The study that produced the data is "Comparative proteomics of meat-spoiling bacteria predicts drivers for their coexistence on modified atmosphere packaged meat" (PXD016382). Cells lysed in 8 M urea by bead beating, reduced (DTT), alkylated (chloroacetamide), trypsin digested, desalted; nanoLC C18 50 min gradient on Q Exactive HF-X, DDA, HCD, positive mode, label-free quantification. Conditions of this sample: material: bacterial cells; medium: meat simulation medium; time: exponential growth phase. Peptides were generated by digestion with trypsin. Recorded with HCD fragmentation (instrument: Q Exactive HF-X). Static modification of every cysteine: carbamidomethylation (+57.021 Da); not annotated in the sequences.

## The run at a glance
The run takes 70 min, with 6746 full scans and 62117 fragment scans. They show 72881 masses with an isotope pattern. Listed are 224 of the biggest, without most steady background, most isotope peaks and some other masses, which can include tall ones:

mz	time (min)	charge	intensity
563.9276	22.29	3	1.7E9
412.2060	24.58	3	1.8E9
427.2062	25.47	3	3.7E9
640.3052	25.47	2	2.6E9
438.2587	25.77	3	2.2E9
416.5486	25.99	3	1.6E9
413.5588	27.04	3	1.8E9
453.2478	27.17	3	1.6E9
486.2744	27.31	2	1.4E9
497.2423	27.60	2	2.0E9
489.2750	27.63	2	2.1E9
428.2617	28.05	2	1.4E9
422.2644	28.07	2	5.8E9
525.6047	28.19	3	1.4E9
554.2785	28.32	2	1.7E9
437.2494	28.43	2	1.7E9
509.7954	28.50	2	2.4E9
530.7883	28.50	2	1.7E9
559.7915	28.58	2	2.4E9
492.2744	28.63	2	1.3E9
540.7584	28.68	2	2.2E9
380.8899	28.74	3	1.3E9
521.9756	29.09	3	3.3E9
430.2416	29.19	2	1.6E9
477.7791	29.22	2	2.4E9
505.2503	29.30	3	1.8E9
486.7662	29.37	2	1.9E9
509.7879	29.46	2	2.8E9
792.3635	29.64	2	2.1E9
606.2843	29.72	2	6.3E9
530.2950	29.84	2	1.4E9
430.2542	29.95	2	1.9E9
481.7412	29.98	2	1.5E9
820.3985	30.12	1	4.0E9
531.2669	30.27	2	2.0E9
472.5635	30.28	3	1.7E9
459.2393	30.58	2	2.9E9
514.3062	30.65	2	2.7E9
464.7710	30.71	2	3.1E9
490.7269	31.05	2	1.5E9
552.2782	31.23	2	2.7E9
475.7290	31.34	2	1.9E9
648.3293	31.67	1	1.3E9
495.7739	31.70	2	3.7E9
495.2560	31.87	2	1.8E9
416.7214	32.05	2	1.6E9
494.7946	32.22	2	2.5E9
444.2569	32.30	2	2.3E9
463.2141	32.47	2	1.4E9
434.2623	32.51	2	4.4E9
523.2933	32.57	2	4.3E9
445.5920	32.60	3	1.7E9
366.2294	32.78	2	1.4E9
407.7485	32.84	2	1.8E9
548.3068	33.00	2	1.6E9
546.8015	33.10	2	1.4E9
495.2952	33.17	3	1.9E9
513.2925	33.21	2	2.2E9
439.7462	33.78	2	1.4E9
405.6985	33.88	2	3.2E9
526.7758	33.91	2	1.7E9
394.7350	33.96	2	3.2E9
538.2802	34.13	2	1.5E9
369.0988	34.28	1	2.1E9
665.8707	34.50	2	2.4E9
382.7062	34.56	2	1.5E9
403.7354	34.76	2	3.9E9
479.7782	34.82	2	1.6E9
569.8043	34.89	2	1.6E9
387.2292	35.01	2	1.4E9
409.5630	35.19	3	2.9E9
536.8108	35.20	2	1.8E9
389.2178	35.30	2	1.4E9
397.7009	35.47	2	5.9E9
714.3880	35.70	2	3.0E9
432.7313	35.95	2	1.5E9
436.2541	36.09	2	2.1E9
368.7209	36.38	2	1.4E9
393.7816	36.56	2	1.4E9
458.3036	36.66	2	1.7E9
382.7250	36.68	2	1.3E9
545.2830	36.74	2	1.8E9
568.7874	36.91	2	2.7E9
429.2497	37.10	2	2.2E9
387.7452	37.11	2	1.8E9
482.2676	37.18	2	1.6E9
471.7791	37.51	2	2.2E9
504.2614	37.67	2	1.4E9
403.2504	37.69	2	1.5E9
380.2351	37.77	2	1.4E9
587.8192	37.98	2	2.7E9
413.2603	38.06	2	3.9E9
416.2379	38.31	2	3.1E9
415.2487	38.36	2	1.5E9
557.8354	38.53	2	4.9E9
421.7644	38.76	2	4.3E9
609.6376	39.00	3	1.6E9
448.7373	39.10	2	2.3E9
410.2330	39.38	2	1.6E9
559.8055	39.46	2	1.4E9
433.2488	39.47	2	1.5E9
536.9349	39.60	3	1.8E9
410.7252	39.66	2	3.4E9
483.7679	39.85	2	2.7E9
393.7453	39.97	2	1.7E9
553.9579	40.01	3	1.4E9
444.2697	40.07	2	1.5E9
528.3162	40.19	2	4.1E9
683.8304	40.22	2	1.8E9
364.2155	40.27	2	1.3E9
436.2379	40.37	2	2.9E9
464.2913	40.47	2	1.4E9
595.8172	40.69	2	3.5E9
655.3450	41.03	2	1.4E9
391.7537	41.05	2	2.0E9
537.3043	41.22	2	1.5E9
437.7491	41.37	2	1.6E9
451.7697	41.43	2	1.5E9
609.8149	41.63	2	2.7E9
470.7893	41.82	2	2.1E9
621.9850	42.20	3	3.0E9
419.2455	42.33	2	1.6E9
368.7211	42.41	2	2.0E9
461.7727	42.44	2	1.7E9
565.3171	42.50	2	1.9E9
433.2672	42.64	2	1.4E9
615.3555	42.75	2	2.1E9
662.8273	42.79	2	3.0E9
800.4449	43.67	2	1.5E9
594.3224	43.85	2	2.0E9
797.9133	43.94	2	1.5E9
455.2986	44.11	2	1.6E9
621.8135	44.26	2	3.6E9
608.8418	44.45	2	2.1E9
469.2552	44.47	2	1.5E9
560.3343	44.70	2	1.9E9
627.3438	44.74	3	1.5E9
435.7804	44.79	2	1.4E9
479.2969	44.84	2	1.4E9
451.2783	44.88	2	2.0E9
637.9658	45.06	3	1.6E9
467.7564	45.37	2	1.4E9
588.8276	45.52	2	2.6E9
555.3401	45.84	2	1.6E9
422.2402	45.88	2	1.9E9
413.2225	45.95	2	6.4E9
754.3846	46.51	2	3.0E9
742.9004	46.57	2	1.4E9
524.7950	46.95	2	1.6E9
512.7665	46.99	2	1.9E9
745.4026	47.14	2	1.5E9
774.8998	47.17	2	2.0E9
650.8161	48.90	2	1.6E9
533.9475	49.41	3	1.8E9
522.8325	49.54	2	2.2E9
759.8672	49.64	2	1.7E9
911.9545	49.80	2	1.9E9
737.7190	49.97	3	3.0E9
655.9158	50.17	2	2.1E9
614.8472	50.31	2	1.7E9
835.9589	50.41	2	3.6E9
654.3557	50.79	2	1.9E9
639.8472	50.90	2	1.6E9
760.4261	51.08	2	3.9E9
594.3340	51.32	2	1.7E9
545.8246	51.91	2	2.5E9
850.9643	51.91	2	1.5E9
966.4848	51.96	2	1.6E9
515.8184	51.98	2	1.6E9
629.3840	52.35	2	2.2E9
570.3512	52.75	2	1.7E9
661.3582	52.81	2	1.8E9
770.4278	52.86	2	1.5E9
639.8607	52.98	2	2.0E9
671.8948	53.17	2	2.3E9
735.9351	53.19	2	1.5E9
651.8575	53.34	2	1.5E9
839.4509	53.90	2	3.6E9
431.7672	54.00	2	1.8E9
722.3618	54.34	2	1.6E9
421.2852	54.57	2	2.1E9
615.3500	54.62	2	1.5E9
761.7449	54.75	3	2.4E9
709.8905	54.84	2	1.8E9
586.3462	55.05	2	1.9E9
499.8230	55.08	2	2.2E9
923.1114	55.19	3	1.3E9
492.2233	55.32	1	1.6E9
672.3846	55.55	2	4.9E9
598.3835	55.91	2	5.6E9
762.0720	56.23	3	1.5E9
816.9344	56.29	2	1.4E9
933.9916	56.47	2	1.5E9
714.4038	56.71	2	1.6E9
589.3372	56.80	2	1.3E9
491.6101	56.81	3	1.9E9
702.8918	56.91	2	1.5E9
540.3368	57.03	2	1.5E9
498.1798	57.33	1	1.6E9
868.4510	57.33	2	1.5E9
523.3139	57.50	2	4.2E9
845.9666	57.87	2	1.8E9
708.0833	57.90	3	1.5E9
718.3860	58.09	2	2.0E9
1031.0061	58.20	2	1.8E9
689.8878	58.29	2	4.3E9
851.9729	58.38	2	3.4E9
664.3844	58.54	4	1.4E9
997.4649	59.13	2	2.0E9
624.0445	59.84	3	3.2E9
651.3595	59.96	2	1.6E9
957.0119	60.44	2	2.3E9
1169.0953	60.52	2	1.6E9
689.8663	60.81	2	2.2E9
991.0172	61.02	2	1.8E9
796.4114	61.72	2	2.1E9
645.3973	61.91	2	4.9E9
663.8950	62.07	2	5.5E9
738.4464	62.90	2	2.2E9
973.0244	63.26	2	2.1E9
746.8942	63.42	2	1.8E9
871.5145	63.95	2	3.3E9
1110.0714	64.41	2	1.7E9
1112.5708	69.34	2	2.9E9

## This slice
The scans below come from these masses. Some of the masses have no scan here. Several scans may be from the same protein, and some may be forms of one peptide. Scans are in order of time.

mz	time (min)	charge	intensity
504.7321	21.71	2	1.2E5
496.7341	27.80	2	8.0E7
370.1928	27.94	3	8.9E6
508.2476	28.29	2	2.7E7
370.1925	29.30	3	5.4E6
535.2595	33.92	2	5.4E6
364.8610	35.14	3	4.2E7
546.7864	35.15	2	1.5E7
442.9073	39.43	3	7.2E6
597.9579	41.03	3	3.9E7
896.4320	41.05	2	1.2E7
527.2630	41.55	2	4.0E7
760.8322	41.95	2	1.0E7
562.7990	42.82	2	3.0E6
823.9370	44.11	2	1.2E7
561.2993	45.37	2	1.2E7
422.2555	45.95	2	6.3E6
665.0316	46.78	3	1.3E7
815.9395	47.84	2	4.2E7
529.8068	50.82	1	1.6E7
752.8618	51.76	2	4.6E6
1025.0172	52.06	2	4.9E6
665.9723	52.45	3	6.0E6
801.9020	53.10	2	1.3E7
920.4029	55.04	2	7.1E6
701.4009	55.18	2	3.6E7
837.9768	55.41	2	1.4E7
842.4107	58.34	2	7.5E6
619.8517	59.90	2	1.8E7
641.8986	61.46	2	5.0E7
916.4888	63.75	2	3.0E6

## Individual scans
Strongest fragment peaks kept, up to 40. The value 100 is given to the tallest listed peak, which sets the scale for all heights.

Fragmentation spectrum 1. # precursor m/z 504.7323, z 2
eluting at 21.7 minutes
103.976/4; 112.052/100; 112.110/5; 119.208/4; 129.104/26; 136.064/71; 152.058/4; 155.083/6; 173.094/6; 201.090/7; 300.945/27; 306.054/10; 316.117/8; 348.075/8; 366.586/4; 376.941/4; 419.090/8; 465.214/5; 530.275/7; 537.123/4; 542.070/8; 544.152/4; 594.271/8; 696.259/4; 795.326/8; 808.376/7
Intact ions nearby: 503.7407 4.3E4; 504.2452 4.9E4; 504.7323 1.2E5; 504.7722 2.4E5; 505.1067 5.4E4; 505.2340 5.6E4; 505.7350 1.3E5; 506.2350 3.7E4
Proposed sequence: AEDVTGNM(ox)R - 90%
Ion assignments: a2+ 173.094, b2+ 201.090, b3+ 316.117, y5+ 594.271, y7+ 808.376

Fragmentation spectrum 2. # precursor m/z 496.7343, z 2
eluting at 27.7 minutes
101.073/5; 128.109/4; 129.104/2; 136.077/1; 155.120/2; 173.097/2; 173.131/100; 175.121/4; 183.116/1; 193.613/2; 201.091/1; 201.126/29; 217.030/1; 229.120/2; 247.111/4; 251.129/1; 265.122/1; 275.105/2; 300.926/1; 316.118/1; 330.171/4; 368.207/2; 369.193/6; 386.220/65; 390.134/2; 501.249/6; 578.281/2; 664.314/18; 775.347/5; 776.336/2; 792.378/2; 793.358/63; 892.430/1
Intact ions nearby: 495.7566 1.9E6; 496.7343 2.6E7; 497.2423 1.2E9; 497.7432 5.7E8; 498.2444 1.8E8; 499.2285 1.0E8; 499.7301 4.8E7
Against scan 1, the neutral mass is about 16.00 Da lighter. The peaks in common include scan 1's b2+ and b3+. Shifted by that mass: scan 1's y5+ to 578.281, y7+ to 792.378.
Proposed sequence: AEDVTGNMR - 90%
Ion assignments: a2+ 173.097, y1+ 175.121, b2+ 201.091, b3+ 316.118, y6-H2O++ 330.171, y5+ 578.281, y7-NH3+ 775.347, y7+ 792.378
Probably co-isolated: TVEYDPNR, 2+, precursor 497.24. Ions: b2+ 201.126, y3+ 386.220, y4+ 501.249, y5+ 664.314, y6+ 793.358, y7+ 892.430

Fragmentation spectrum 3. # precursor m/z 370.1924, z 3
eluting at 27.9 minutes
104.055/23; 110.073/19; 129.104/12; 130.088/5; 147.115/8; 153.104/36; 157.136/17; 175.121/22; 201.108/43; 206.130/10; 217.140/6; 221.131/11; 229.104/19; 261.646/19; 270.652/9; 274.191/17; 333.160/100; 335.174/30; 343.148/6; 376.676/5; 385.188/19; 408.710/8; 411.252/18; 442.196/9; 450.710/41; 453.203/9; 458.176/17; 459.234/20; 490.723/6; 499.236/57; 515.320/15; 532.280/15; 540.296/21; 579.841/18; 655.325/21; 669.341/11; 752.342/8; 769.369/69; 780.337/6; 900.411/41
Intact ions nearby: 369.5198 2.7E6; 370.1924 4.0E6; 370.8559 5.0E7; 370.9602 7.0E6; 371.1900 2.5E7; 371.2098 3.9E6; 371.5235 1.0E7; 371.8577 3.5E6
Proposed sequence: VAMIEM(ox)DKR - 50%; or VAM(ox)IEMDKR - 10%
Ion assignments, assuming the first: imm(M) 104.055, b2-H2O+ 153.104, y1+ 175.121, y3-NH3++ 201.108

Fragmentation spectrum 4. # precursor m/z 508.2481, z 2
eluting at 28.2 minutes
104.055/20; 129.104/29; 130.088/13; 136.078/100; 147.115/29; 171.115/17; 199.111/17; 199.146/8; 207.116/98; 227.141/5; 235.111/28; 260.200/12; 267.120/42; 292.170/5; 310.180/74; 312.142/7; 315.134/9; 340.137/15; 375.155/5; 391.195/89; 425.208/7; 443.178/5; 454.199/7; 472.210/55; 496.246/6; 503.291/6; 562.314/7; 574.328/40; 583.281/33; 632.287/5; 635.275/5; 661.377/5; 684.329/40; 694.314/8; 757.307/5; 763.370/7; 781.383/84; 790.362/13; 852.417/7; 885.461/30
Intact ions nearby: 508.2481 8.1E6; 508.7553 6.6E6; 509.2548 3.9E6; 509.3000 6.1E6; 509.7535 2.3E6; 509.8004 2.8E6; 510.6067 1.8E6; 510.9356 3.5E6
Proposed sequence: YAPTSADYK - 99%
Ion assignments: y1-H2O+ 129.104, y1-NH3+ 130.088, imm(Y) 136.078, y1+ 147.115, int(PT-CO) 171.115, int(PT) 199.111, a2+ 207.116, b2+ 235.111, y2-H2O+ 292.170, y2+ 310.180, int(TSAD) 375.155, y7++ 391.195, y3+ 425.208, int(PTSAD) 472.210, y4+ 496.246, y5+ 583.281, int(PTSADY) 635.275, y6+ 684.329, y7-H2O+ 763.370, y7+ 781.383, y8+ 852.417

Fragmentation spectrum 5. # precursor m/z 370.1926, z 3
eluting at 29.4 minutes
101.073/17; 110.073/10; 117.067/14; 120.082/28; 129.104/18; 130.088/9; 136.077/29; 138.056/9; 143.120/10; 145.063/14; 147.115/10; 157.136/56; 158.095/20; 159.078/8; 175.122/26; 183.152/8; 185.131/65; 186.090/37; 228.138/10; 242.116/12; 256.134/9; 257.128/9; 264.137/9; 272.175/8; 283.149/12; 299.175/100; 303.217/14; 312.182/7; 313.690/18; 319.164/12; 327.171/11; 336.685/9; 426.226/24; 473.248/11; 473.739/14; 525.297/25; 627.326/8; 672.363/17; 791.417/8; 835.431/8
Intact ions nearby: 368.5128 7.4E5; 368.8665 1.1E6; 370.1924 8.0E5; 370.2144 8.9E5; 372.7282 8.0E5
Proposed sequence: SGQYFVNHR as its M+1 isotope - 85%
Ion assignments: imm(Q) 101.073, imm(H) 110.073, a2+ 117.067, imm(F) 120.082, imm(Y) 136.077, b2+ 145.063, y1-NH3+ 158.095, y1+ 175.122, y2+ 312.182, y5++ 336.685, y3+ 426.226, y7-NH3++ 473.739, y4+ 525.297, y5+ 672.363, y6+ 835.431

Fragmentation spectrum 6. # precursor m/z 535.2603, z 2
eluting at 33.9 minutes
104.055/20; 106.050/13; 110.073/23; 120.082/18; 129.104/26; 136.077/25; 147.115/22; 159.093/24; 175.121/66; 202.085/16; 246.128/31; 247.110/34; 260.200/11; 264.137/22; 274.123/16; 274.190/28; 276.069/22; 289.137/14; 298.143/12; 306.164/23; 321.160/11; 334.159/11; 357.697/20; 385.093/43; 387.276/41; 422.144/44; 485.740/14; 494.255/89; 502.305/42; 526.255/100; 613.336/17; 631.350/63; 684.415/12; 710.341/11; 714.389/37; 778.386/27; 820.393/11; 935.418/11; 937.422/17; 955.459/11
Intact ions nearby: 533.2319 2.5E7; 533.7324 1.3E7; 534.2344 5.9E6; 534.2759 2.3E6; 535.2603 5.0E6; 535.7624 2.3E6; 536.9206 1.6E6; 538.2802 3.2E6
Proposed sequence: QYM(ox)EDIVR - 99%
Ion assignments: imm(M) 104.055, imm(Y) 136.077, y1+ 175.121, a2+ 264.137, b2-H2O+ 274.123, y2+ 274.190, y3+ 387.276, b3-NH3+ 422.144, y4+ 502.305, p-H2O++ 526.255, y5-H2O+ 613.336, y5+ 631.350, y6-CH4SO+ 714.389, y6+ 778.386

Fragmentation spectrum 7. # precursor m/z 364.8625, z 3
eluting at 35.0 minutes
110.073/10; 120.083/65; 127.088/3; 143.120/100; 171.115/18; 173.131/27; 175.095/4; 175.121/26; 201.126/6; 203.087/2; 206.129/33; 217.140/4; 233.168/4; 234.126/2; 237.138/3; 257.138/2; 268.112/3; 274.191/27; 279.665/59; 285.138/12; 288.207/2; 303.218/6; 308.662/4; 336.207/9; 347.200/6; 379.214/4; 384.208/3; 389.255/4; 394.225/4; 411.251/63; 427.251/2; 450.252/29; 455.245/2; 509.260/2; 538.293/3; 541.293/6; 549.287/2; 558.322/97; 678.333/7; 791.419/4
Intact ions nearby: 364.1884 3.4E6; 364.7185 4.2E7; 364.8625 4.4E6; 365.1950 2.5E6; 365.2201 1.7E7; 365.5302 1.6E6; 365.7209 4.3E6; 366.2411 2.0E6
Proposed sequence: VAMIEMDKR - 99%
Ion assignments: a2+ 143.120, b2+ 171.115, y1+ 175.121, y2+ 303.218, y4+ 549.287, y5+ 678.333, y6+ 791.419

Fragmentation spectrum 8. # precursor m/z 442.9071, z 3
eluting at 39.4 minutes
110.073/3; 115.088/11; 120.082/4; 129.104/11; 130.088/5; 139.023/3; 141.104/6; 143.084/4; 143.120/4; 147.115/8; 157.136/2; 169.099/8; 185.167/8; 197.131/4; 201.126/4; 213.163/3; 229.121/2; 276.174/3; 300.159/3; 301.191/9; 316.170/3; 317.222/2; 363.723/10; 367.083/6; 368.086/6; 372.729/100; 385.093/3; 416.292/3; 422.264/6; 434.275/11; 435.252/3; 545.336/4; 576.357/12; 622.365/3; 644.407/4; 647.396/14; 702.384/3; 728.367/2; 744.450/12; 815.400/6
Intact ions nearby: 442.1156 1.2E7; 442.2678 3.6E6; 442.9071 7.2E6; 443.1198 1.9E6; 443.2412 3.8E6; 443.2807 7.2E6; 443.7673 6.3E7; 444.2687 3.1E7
Proposed sequence: VLADISN(deam)DTHLK - 40%
Ion assignments: imm(H) 110.073, y1-NH3+ 130.088, y1+ 147.115, a2+ 185.167, b2+ 213.163, y6+ 728.367, y7+ 815.400

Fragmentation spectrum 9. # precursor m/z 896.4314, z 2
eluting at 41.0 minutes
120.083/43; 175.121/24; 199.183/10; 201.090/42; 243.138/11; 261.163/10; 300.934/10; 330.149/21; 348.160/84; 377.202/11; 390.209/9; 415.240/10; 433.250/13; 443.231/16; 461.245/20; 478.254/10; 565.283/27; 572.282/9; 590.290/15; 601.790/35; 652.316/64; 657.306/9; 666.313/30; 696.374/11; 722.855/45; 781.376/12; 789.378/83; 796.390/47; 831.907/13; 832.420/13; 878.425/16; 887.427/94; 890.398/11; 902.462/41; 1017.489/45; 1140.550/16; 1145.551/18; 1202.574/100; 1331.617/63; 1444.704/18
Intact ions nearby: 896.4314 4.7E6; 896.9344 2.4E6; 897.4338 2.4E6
Proposed sequence: EAFLEGQDIHSSTAMR - 99%
Ion assignments: imm(F) 120.083, y1+ 175.121, b2+ 201.090, int(LE) 243.138, int(FL) 261.163, b3-H2O+ 330.149, b3+ 348.160, y3+ 377.202, int(FLE) 390.209, a4+ 433.250, b4-H2O+ 443.231, b4+ 461.245, y4+ 478.254, y5+ 565.283, b5-H2O+ 572.282, b5+ 590.290, y11++ 601.790, y6+ 652.316, y12-H2O++ 657.306, y12++ 666.313, y13++ 722.855, y7+ 789.378, y14++ 796.390, y15++ 831.907, p-H2O++ 887.427, b8+ 890.398, y8+ 902.462, y9+ 1017.489, b10+ 1140.550, y10+ 1145.551, y11+ 1202.574, y12+ 1331.617, y13+ 1444.704

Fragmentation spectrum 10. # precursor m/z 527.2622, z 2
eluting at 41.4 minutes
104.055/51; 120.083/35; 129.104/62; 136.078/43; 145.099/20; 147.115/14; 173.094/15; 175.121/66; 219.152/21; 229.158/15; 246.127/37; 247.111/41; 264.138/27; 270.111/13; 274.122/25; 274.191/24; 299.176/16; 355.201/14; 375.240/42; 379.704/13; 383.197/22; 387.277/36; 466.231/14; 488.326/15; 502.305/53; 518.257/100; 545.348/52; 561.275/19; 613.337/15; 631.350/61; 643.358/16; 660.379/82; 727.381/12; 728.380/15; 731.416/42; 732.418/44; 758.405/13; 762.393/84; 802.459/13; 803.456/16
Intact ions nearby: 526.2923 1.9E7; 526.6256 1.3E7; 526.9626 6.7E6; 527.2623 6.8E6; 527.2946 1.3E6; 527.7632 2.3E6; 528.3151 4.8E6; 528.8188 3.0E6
Relative to scan 6, the neutral mass is about 16.00 Da lighter. The peaks in common include that scan's y1+, y2+, y3+, y4+ and y5+. Moved by the same mass: scan 6's y6+ to 762.393.
Proposed sequence: QYMEDIVR - 99%
Ion assignments: imm(M) 104.055, imm(Y) 136.078, y1+ 175.121, a2+ 264.138, b2-H2O+ 274.122, y2+ 274.191, y3+ 387.277, y4+ 502.305, p-H2O++ 518.257, y5-H2O+ 613.337, y5+ 631.350, y6+ 762.393

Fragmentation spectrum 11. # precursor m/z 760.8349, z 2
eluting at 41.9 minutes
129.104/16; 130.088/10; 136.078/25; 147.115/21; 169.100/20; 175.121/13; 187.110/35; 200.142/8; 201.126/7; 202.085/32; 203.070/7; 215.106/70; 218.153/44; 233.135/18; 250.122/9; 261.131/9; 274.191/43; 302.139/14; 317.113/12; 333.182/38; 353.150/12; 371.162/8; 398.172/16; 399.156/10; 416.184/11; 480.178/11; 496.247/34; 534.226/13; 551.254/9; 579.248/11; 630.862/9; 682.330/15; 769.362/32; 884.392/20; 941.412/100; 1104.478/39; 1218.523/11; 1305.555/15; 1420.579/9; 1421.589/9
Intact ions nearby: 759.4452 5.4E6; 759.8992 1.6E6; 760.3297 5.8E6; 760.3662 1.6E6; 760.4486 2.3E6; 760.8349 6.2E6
Proposed sequence: VDSNYGDSWYDAK as its M+1 isotope - 99%
Ion assignments: y1-H2O+ 129.104, y1-NH3+ 130.088, imm(Y) 136.078, y1+ 147.115, a2+ 187.110, y2-H2O+ 200.142, y2-NH3+ 201.126, int(SN) 202.085, int(DS) 203.070, b2+ 215.106, y2+ 218.153, b3+ 302.139, int(DSN) 317.113, y3+ 333.182, b4-H2O+ 398.172, b4-NH3+ 399.156, b4+ 416.184, int(DSNY) 480.178, y4+ 496.247, a5+ 551.254, b5+ 579.248, y5+ 682.330, y6+ 769.362, y7+ 884.392, y8+ 941.412, y9+ 1104.478, y10+ 1218.523, y11+ 1305.555, y12+ 1420.579, y12+ iso1 1421.589

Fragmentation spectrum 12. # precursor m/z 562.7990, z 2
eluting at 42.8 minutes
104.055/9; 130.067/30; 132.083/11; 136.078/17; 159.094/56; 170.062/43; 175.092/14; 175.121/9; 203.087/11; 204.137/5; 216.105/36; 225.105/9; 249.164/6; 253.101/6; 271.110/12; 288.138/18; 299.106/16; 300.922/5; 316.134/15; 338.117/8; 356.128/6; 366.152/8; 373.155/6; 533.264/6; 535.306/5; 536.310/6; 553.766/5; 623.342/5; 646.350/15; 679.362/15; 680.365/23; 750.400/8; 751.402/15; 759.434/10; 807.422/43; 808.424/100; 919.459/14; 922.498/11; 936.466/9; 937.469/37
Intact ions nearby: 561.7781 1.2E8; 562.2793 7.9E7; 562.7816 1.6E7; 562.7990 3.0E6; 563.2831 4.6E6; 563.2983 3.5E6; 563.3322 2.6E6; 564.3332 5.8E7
Proposed sequence: MAYILEQEK - 90%
Ion assignments: imm(M) 104.055, imm(Y) 136.078, a2+ 175.092, b2+ 203.087, b3+ 366.152, y4+ 533.264, y5+ 646.350, y6+ 759.434, y7+ 922.498
Probably co-isolated: WEGAGSFNVR, 2+, precursor 561.78. Ions: y1+ 175.121, b2+ 316.134, b3+ 373.155, y4+ 535.306, y6+ 679.362, y7+ 750.400, y8+ 807.422, y9+ 936.466

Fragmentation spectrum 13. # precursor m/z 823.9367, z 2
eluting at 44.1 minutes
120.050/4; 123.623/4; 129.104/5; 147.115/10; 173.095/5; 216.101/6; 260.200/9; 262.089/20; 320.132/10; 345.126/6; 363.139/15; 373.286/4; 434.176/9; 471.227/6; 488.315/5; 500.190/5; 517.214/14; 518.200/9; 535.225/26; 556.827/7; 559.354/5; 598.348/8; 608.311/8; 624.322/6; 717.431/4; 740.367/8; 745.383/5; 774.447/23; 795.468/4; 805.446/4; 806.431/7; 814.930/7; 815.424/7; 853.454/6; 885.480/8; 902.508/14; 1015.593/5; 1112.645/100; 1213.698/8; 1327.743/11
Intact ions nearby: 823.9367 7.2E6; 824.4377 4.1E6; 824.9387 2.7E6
Proposed sequence: TAM(ox)NTPIQGSAADIIK - 99%
Ion assignments: y1-H2O+ 129.104, y1+ 147.115, b2+ 173.095, int(NT) 216.101, y2+ 260.200, int(M(ox)N) 262.089, b3+ 320.132, int(M(ox)NT-H2O) 345.126, int(M(ox)NT) 363.139, y3+ 373.286, b4+ 434.176, b5-CH4SO+ 471.227, y4+ 488.315, b5-H2O+ 517.214, b5-NH3+ 518.200, b5+ 535.225, y11++ 556.827, y5+ 559.354, y12-H2O++ 598.348, y7+ 717.431, y8+ 774.447, p-H2O++ 814.930, p-NH3++ 815.424, y9-NH3+ 885.480, y9+ 902.508, y10+ 1015.593, y11+ 1112.645, y12+ 1213.698, y13+ 1327.743

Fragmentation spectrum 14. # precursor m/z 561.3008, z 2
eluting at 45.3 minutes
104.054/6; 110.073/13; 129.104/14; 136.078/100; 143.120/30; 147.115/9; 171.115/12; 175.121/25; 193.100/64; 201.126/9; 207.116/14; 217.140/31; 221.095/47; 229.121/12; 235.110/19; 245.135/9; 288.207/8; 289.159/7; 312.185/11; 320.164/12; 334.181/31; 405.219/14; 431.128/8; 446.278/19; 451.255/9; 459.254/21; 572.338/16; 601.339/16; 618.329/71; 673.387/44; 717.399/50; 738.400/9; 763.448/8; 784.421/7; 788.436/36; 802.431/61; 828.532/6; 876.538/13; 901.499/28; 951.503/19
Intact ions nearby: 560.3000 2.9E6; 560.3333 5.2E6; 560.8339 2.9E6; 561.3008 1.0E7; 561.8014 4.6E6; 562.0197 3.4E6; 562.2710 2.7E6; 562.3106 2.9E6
Proposed sequence: GYVETLFHR - 99%
Ion assignments: imm(H) 110.073, imm(Y) 136.078, y1+ 175.121, a2+ 193.100, int(VE-CO) 201.126, b2+ 221.095, int(VE) 229.121, y2+ 312.185, b3+ 320.164, y7++ 451.255, y3+ 459.254, y4+ 572.338, y5+ 673.387, y6-H2O+ 784.421, y6+ 802.431, y7+ 901.499
Probably co-isolated: GIYAVGDITGR, 2+, precursor 561.31. Ions: b2+ 171.115, b3+ 334.181, b4+ 405.219, y4+ 446.278, y6+ 618.329, y7+ 717.399, y8+ 788.436, y9+ 951.503

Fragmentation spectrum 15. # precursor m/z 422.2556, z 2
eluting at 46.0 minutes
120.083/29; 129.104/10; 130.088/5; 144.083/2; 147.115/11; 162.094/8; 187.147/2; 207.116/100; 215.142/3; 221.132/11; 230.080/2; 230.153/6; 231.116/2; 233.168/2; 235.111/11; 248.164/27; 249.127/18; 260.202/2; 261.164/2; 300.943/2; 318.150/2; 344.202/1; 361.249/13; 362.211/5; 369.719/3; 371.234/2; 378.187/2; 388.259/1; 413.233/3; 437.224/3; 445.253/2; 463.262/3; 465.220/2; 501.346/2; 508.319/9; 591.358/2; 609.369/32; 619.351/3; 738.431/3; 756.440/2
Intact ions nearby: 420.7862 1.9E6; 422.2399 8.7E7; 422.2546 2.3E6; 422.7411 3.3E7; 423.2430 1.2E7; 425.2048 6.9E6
Proposed sequence: DNLLQLK - 90%
Ion assignments: y1-H2O+ 129.104, y1-NH3+ 130.088, y1+ 147.115, b2+ 230.080, y2+ 260.202, y3-NH3+ 371.234, y3+ 388.259, y4+ 501.346
Probably co-isolated: SFTFITK, 2+, precursor 422.24. Ions: b2+ 235.111, y2+ 248.164, y3+ 361.249, y4+ 508.319, y5+ 609.369, y6+ 756.440

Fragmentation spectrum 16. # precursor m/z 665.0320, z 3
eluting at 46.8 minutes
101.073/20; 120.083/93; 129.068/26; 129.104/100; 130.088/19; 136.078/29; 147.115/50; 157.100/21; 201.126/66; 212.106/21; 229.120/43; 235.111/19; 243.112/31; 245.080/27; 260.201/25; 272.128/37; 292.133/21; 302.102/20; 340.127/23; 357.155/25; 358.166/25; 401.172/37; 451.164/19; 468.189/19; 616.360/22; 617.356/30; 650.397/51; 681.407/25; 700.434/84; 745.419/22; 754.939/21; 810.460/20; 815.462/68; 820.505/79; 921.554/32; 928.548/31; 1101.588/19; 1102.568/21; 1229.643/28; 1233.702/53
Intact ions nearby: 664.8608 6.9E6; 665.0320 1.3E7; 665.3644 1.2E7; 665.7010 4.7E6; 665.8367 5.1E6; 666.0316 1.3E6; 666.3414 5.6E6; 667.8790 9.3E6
Proposed sequence: AGNNQFKPNTTGIYQVLK - 99%
Ion assignments: a2+ 101.073, imm(F) 120.083, b2+ 129.068, y1-H2O+ 129.104, y1-NH3+ 130.088, imm(Y) 136.078, y1+ 147.115, int(PN) 212.106, b3+ 243.112, y2+ 260.201, int(YQ) 292.133, b4-NH3+ 340.127, b4+ 357.155, b5-NH3+ 468.189, y11++ 617.356, y5+ 650.397, y12++ 681.407, y13++ 754.939, y14-NH3++ 810.460, y7+ 820.505, y8+ 921.554, y11+ 1233.702
Probably co-isolated: VGDEIDPTLIEK, 2+, precursor 664.86. Ions: b2+ 157.100, b3+ 272.128, b4+ 401.172, y6+ 700.434, y7+ 815.462, y8+ 928.548, y11+ 1229.643

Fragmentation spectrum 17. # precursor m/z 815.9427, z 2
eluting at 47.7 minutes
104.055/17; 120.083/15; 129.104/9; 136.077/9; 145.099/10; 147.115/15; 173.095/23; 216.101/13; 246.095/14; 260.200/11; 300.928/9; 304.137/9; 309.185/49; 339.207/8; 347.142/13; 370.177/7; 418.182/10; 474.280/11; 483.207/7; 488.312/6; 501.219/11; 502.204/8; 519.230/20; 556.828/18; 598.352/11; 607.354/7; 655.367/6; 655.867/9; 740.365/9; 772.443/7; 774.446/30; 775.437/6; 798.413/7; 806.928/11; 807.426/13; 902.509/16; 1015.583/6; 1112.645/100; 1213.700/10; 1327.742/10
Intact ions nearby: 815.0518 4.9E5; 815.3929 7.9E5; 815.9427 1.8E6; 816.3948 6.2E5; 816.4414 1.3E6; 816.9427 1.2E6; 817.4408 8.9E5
Compared with scan 13, this peptide measures about 15.99 Da lighter. Recurring here: that scan's y4+, y8+, y9+, y10+, y11+, y11++, y12+ and y13+. Shifted by that mass: that scan's b3+ to 304.137, b4+ to 418.182, b5+ to 519.230.
Proposed sequence: TAMNTPIQGSAADIIK - 99%
Ion assignments: imm(M) 104.055, y1-H2O+ 129.104, a2+ 145.099, y1+ 147.115, b2+ 173.095, int(NT) 216.101, int(MN) 246.095, y2+ 260.200, b3+ 304.137, int(PIQ) 339.207, int(MNT) 347.142, b4+ 418.182, y4+ 488.312, b5-H2O+ 501.219, b5-NH3+ 502.204, b5+ 519.230, y11++ 556.828, y12-H2O++ 598.352, y12++ 607.354, y13-H2O++ 655.367, y13-NH3++ 655.867, y8+ 774.446, p-H2O++ 806.928, p-NH3++ 807.426, y9+ 902.509, y10+ 1015.583, y11+ 1112.645, y12+ 1213.700, y13+ 1327.742

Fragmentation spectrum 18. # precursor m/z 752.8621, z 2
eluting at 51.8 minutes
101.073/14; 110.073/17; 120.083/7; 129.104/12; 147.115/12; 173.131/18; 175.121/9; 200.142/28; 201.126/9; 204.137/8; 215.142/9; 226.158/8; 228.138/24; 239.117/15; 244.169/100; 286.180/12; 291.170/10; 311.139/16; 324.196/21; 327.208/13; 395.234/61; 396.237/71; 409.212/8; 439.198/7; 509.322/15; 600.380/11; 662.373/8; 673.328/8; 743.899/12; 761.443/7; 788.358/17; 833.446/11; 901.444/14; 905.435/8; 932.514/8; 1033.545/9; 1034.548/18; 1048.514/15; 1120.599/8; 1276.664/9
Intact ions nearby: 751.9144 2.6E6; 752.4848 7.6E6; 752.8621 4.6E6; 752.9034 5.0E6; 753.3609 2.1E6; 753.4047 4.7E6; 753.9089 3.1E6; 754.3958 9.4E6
Proposed sequence: EAQQFIDTYFDK - 99%
Ion assignments: imm(Q) 101.073, imm(F) 120.083, y1-H2O+ 129.104, y1+ 147.115, b3-H2O+ 311.139, y3+ 409.212, b4-H2O+ 439.198, y5+ 673.328, y6+ 788.358, y7+ 901.444, y8+ 1048.514

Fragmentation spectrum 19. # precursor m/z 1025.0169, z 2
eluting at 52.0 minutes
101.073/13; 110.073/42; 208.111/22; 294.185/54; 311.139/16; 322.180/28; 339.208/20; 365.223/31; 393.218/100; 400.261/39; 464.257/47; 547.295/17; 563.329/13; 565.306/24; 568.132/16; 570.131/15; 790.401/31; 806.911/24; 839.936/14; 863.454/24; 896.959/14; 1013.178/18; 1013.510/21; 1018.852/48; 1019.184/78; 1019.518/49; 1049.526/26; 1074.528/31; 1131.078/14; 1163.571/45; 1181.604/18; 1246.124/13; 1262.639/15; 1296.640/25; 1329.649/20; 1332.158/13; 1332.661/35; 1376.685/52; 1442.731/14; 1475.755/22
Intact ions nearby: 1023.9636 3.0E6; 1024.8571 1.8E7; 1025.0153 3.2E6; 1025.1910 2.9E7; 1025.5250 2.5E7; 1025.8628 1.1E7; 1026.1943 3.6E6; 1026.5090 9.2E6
Proposed sequence: EAQQFIDTYFDKYPGVK - 60%
Ion assignments: b3-H2O+ 311.139, y4+ 400.261, y5+ 563.329, y11+ 1332.661

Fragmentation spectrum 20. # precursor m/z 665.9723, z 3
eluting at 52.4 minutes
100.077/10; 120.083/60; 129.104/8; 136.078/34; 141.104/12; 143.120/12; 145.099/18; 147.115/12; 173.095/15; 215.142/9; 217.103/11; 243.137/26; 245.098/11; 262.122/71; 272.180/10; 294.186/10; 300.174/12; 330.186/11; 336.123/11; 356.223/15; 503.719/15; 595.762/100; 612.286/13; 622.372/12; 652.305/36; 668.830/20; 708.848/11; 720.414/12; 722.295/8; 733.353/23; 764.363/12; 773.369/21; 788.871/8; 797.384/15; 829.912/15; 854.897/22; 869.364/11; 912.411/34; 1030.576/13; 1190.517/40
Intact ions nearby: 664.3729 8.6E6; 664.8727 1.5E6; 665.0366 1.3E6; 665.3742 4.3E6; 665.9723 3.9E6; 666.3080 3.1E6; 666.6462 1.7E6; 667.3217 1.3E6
Proposed sequence: ATDDQELMEAVSEDMRR - 90%
Ion assignments: a2+ 145.099, b2+ 173.095, y10++ 612.286, y11++ 668.830, y12++ 733.353, y13-NH3++ 788.871, y13++ 797.384, y14++ 854.897, y15++ 912.411

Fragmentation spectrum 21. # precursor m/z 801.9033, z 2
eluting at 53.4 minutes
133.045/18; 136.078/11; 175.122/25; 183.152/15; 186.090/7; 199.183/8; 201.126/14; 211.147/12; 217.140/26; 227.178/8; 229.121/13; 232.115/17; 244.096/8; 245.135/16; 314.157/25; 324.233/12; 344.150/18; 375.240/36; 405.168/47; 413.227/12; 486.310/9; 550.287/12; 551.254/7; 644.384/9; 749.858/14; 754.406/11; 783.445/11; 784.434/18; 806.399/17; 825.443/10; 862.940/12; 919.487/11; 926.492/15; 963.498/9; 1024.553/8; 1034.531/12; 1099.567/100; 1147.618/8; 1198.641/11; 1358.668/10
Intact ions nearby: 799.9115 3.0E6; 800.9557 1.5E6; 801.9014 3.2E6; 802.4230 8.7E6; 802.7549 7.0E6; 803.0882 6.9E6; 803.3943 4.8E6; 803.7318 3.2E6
Proposed sequence: MICVPSDQWPTIR - 90%
Ion assignments: imm(C(cam)) 133.045, y1+ 175.122, a2+ 217.140, b2+ 245.135, b3+ 405.168, y4+ 486.310, y9++ 550.287, y9+ 1099.567, y10+ 1198.641, y11+ 1358.668
Probably co-isolated: GDANPLLLIDENDVTAGHAASVGR, 3+, precursor 802.42. Ions: b3+ 244.096, y8+ 754.406, y9+ 825.443, y10+ 926.492

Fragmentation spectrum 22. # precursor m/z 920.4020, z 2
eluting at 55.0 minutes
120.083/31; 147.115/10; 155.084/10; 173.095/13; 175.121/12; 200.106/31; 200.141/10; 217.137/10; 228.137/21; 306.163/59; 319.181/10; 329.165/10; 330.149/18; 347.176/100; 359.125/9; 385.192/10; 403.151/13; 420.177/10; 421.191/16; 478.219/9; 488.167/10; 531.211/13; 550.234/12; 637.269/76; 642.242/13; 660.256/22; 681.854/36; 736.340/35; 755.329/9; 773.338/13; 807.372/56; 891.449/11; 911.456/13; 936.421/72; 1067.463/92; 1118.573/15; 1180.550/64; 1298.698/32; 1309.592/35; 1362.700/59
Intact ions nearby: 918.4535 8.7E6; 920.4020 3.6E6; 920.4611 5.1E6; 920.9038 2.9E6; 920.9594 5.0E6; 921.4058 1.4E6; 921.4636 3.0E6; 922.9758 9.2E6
Proposed sequence: ATDDQELMEAVSEDMR - 99%
Ion assignments: b2-H2O+ 155.084, b2+ 173.095, y1+ 175.121, y2+ 306.163, int(DDQ) 359.125, b4+ 403.151, y3+ 421.191, int(DDQE) 488.167, b5+ 531.211, y4+ 550.234, y5+ 637.269, b6-H2O+ 642.242, b6+ 660.256, y6+ 736.340, b7-H2O+ 755.329, b7+ 773.338, y7+ 807.372, y8+ 936.421, y9+ 1067.463, y10+ 1180.550, y11+ 1309.592
Probably co-isolated: QAFMPFGGINM(ox)ANNALK, 2+, precursor 920.46. Ions: y1+ 147.115, b2+ 200.106, b3+ 347.176, b4+ 478.219, y8+ 891.449, y11+ 1118.573, y13+ 1362.700

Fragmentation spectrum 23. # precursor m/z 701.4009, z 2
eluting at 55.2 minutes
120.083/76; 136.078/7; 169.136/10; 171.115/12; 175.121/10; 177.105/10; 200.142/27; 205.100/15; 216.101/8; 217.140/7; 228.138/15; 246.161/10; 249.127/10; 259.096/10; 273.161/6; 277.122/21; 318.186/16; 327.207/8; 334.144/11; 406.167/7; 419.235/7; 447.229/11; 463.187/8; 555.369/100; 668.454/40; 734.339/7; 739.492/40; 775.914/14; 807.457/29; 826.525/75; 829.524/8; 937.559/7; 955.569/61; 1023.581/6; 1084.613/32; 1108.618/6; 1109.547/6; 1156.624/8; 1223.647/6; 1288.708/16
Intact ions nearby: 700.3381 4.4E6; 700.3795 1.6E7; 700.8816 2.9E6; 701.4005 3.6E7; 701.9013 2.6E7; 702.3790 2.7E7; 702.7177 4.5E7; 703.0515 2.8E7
Proposed sequence: IGFEESALPVIAR - 99%
Ion assignments: imm(F) 120.083, b2+ 171.115, y1+ 175.121, int(GF-CO) 177.105, int(GF) 205.100, y2+ 246.161, int(FE-CO) 249.127, int(EE) 259.096, int(FE) 277.122, b3+ 318.186, int(GFE) 334.144, int(FEE) 406.167, a4+ 419.235, b4+ 447.229, int(GFEE) 463.187, y5+ 555.369, y6+ 668.454, b7+ 734.339, y7+ 739.492, y8+ 826.525, y9-H2O+ 937.559, y9+ 955.569, y10+ 1084.613, y12+ 1288.708
Probably co-isolated: NLVEVPMVDSTIPHEVIGR, 3+, precursor 702.38. Ions: b2+ 228.138, b3+ 327.207, y7+ 807.457, y10+ 1108.618, y11+ 1223.647

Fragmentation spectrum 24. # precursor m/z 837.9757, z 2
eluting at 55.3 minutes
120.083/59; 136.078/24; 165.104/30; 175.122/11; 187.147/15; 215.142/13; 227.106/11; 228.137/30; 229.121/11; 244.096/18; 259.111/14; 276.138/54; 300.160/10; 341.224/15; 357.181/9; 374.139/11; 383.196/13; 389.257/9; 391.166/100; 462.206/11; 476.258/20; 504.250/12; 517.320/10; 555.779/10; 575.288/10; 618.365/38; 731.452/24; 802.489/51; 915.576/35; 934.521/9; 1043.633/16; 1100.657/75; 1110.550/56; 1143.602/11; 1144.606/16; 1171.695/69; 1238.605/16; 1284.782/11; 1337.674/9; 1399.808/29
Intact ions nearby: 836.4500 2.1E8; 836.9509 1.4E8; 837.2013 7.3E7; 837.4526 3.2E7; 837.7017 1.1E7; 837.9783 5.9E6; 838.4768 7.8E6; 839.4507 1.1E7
Proposed sequence: FQDIAGQLAITQTLR - 99%
Ion assignments: imm(F) 120.083, y1+ 175.122, int(IT-CO) 187.147, int(IT) 215.142, int(DI) 229.121, int(QD) 244.096, b2-NH3+ 259.111, b2+ 276.138, int(DIA) 300.160, int(QDI) 357.181, b3-NH3+ 374.139, y3+ 389.257, b3+ 391.166, a4+ 476.258, b4+ 504.250, y4+ 517.320, b5+ 575.288, y5+ 618.365, y6+ 731.452, y7+ 802.489, y8+ 915.576, y9+ 1043.633, y10+ 1100.657, y11+ 1171.695, y12+ 1284.782, y13+ 1399.808

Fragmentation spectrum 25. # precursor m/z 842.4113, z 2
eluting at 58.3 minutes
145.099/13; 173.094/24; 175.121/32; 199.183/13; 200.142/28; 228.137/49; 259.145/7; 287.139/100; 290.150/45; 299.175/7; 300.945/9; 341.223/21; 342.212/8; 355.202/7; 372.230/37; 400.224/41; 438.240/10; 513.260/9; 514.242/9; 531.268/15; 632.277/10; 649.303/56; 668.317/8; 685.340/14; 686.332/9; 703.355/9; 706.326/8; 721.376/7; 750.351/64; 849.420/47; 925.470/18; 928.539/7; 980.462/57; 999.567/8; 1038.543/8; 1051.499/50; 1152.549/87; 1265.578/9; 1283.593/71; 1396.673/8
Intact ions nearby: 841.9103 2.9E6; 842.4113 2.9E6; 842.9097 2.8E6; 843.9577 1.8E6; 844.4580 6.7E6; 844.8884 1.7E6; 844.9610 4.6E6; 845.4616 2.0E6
Proposed sequence: unassigned

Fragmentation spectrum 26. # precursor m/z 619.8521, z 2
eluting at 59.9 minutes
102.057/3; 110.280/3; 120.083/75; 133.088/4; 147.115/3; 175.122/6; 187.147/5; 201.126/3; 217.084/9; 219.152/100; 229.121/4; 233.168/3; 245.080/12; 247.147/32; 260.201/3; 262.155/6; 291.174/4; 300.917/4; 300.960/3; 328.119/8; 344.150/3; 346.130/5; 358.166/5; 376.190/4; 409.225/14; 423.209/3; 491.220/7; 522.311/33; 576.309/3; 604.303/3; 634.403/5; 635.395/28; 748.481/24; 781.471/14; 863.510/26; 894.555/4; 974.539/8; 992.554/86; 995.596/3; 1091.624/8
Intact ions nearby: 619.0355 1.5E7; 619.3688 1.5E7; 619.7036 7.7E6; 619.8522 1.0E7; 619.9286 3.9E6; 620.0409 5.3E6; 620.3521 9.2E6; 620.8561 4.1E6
Proposed sequence: FVEDLILFSR - 99%
Ion assignments: imm(E) 102.057, imm(F) 120.083, y1+ 175.122, int(VE-CO) 201.126, a2+ 219.152, int(VE) 229.121, b2+ 247.147, y2+ 262.155, int(VED) 344.150, int(EDL) 358.166, b3+ 376.190, y3+ 409.225, b4+ 491.220, y4+ 522.311, a5+ 576.309, b5+ 604.303, y5+ 635.395, y6+ 748.481, y7+ 863.510, y8-H2O+ 974.539, y8+ 992.554, y9+ 1091.624
Probably co-isolated: DETIFFQVIK, 2+, precursor 620.34. Ions: y1+ 147.115, b2+ 245.080, y2+ 260.201, b3+ 346.130, y5+ 634.403, y6+ 781.471, y7+ 894.555

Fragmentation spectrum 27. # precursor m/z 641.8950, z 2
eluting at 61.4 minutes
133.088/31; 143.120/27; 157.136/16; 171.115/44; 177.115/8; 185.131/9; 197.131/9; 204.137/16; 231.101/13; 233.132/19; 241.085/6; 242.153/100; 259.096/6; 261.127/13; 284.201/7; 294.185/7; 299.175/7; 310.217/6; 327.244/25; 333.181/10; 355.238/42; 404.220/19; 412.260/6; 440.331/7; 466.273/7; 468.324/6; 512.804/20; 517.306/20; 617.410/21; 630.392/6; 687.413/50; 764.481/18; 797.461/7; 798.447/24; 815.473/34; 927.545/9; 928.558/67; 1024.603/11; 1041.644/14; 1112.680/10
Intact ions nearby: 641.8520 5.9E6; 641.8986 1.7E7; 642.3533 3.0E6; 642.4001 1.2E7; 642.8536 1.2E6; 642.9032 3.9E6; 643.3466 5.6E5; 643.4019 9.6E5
Proposed sequence: GLAILQGILAEGK - 90%
Ion assignments: a2+ 143.120, int(LA-CO) 157.136, b2+ 171.115, int(LA) 185.131, y2+ 204.137, b3+ 242.153, int(GIL) 284.201, int(LQG) 299.175, a4+ 327.244, y3+ 333.181, b4+ 355.238, y4+ 404.220, int(ILQG) 412.260, a5+ 440.331, b5+ 468.324, y5+ 517.306, y6+ 630.392, y7+ 687.413, y8-H2O+ 797.461, y8-NH3+ 798.447, y8+ 815.473, y9+ 928.558, y10+ 1041.644, y11+ 1112.680
Probably co-isolated: EEPYFPLIFK, 2+, precursor 641.85. Ions: b2+ 259.096, y2+ 294.185, y5+ 617.410, y6+ 764.481, y7+ 927.545, y8+ 1024.603

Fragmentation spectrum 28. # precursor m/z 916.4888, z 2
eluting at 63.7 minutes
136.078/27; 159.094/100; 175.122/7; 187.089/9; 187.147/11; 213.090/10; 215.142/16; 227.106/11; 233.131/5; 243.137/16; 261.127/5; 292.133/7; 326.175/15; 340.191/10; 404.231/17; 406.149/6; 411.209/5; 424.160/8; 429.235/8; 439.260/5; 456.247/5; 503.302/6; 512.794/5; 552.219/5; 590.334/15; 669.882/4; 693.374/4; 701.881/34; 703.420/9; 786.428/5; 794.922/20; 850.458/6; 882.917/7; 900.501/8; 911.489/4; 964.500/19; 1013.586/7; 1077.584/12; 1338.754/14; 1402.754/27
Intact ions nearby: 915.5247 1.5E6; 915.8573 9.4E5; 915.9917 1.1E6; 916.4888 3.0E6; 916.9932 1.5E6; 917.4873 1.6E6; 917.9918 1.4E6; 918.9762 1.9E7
Proposed sequence: ELWPDLLNM(ox)LSVTQR as its M+1 isotope - 99%
Ion assignments: imm(W) 159.094, y1+ 175.122, int(PD) 213.090, a2+ 215.142, b2+ 243.137, int(PDL) 326.175, y3+ 404.231, b3-H2O+ 411.209, int(PDLL) 439.260, y4+ 503.302, y5+ 590.334, y12-CH4SO++ 669.882, y12-NH3++ 693.374, y12++ 701.881, y6+ 703.420, y13++ 794.922, y7+ 850.458, y8-CH4SO+ 900.501, y8+ 964.500, y9-CH4SO+ 1013.586, y9+ 1077.584, y12-CH4SO+ 1338.754, y12+ 1402.754

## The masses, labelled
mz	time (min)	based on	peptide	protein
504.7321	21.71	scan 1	AEDVTGNM(ox)R	polA
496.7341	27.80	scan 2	AEDVTGNMR	polA
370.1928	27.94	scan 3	VAMIEM(ox)DKR (uncertain)	polA, if the peptide is right
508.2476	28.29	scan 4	YAPTSADYK	dnaX
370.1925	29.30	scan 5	SGQYFVNHR as its M+1 isotope	rpsB
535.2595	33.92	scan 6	QYM(ox)EDIVR	polA
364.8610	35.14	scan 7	VAMIEMDKR	polA
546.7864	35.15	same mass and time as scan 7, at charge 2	VAMIEMDKR	polA
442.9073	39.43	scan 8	VLADISN(deam)DTHLK (only a guess)	polA, if the peptide is right
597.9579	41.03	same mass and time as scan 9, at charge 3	EAFLEGQDIHSSTAMR	polA
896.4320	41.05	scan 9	EAFLEGQDIHSSTAMR	polA
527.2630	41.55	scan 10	QYMEDIVR	polA
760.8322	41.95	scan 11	VDSNYGDSWYDAK as its M+1 isotope	polA
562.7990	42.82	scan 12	MAYILEQEK	dnaX
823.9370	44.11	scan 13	TAM(ox)NTPIQGSAADIIK	polA
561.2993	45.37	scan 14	GYVETLFHR	polA
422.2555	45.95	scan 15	DNLLQLK	dnaX
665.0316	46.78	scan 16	AGNNQFKPNTTGIYQVLK	dnaX
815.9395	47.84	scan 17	TAMNTPIQGSAADIIK	polA
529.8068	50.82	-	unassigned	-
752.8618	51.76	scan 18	EAQQFIDTYFDK	polA
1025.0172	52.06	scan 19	EAQQFIDTYFDKYPGVK (uncertain)	polA, if the peptide is right
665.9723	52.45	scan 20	ATDDQELMEAVSEDMRR	dnaX
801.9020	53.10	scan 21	MICVPSDQWPTIR	dnaX
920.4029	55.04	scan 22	ATDDQELMEAVSEDMR	dnaX
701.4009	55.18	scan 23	IGFEESALPVIAR	dnaX
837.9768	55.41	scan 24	FQDIAGQLAITQTLR	dnaX
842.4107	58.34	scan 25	unassigned	-
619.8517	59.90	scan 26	FVEDLILFSR	dnaX
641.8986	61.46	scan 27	GLAILQGILAEGK	dnaX
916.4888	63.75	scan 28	ELWPDLLNM(ox)LSVTQR as its M+1 isotope	dnaX

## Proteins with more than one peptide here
- Scans 1, 2, 6, 7, 9, 10, 11, 13, 14, 17 and 18: 8 peptides of DNA polymerase I (polA, A0AAW8R8W9). These scans cover residues 682-697, 704-712, 741-752, 758-765, 771-779, 800-824 and 874-886 of its 886 residues. Scans 3, 8 and 19 may belong here too.
- Scans 4, 12, 15, 16, 20, 21, 22, 23, 24, 26, 27 and 28: 12 peptides of DNA-directed DNA polymerase (dnaX, A0AAW8R5M6). These scans cover residues 15-29, 113-121, 187-208, 264-276, 281-290, 427-444, 449-470, 499-515 and 523-535 of its 616 residues.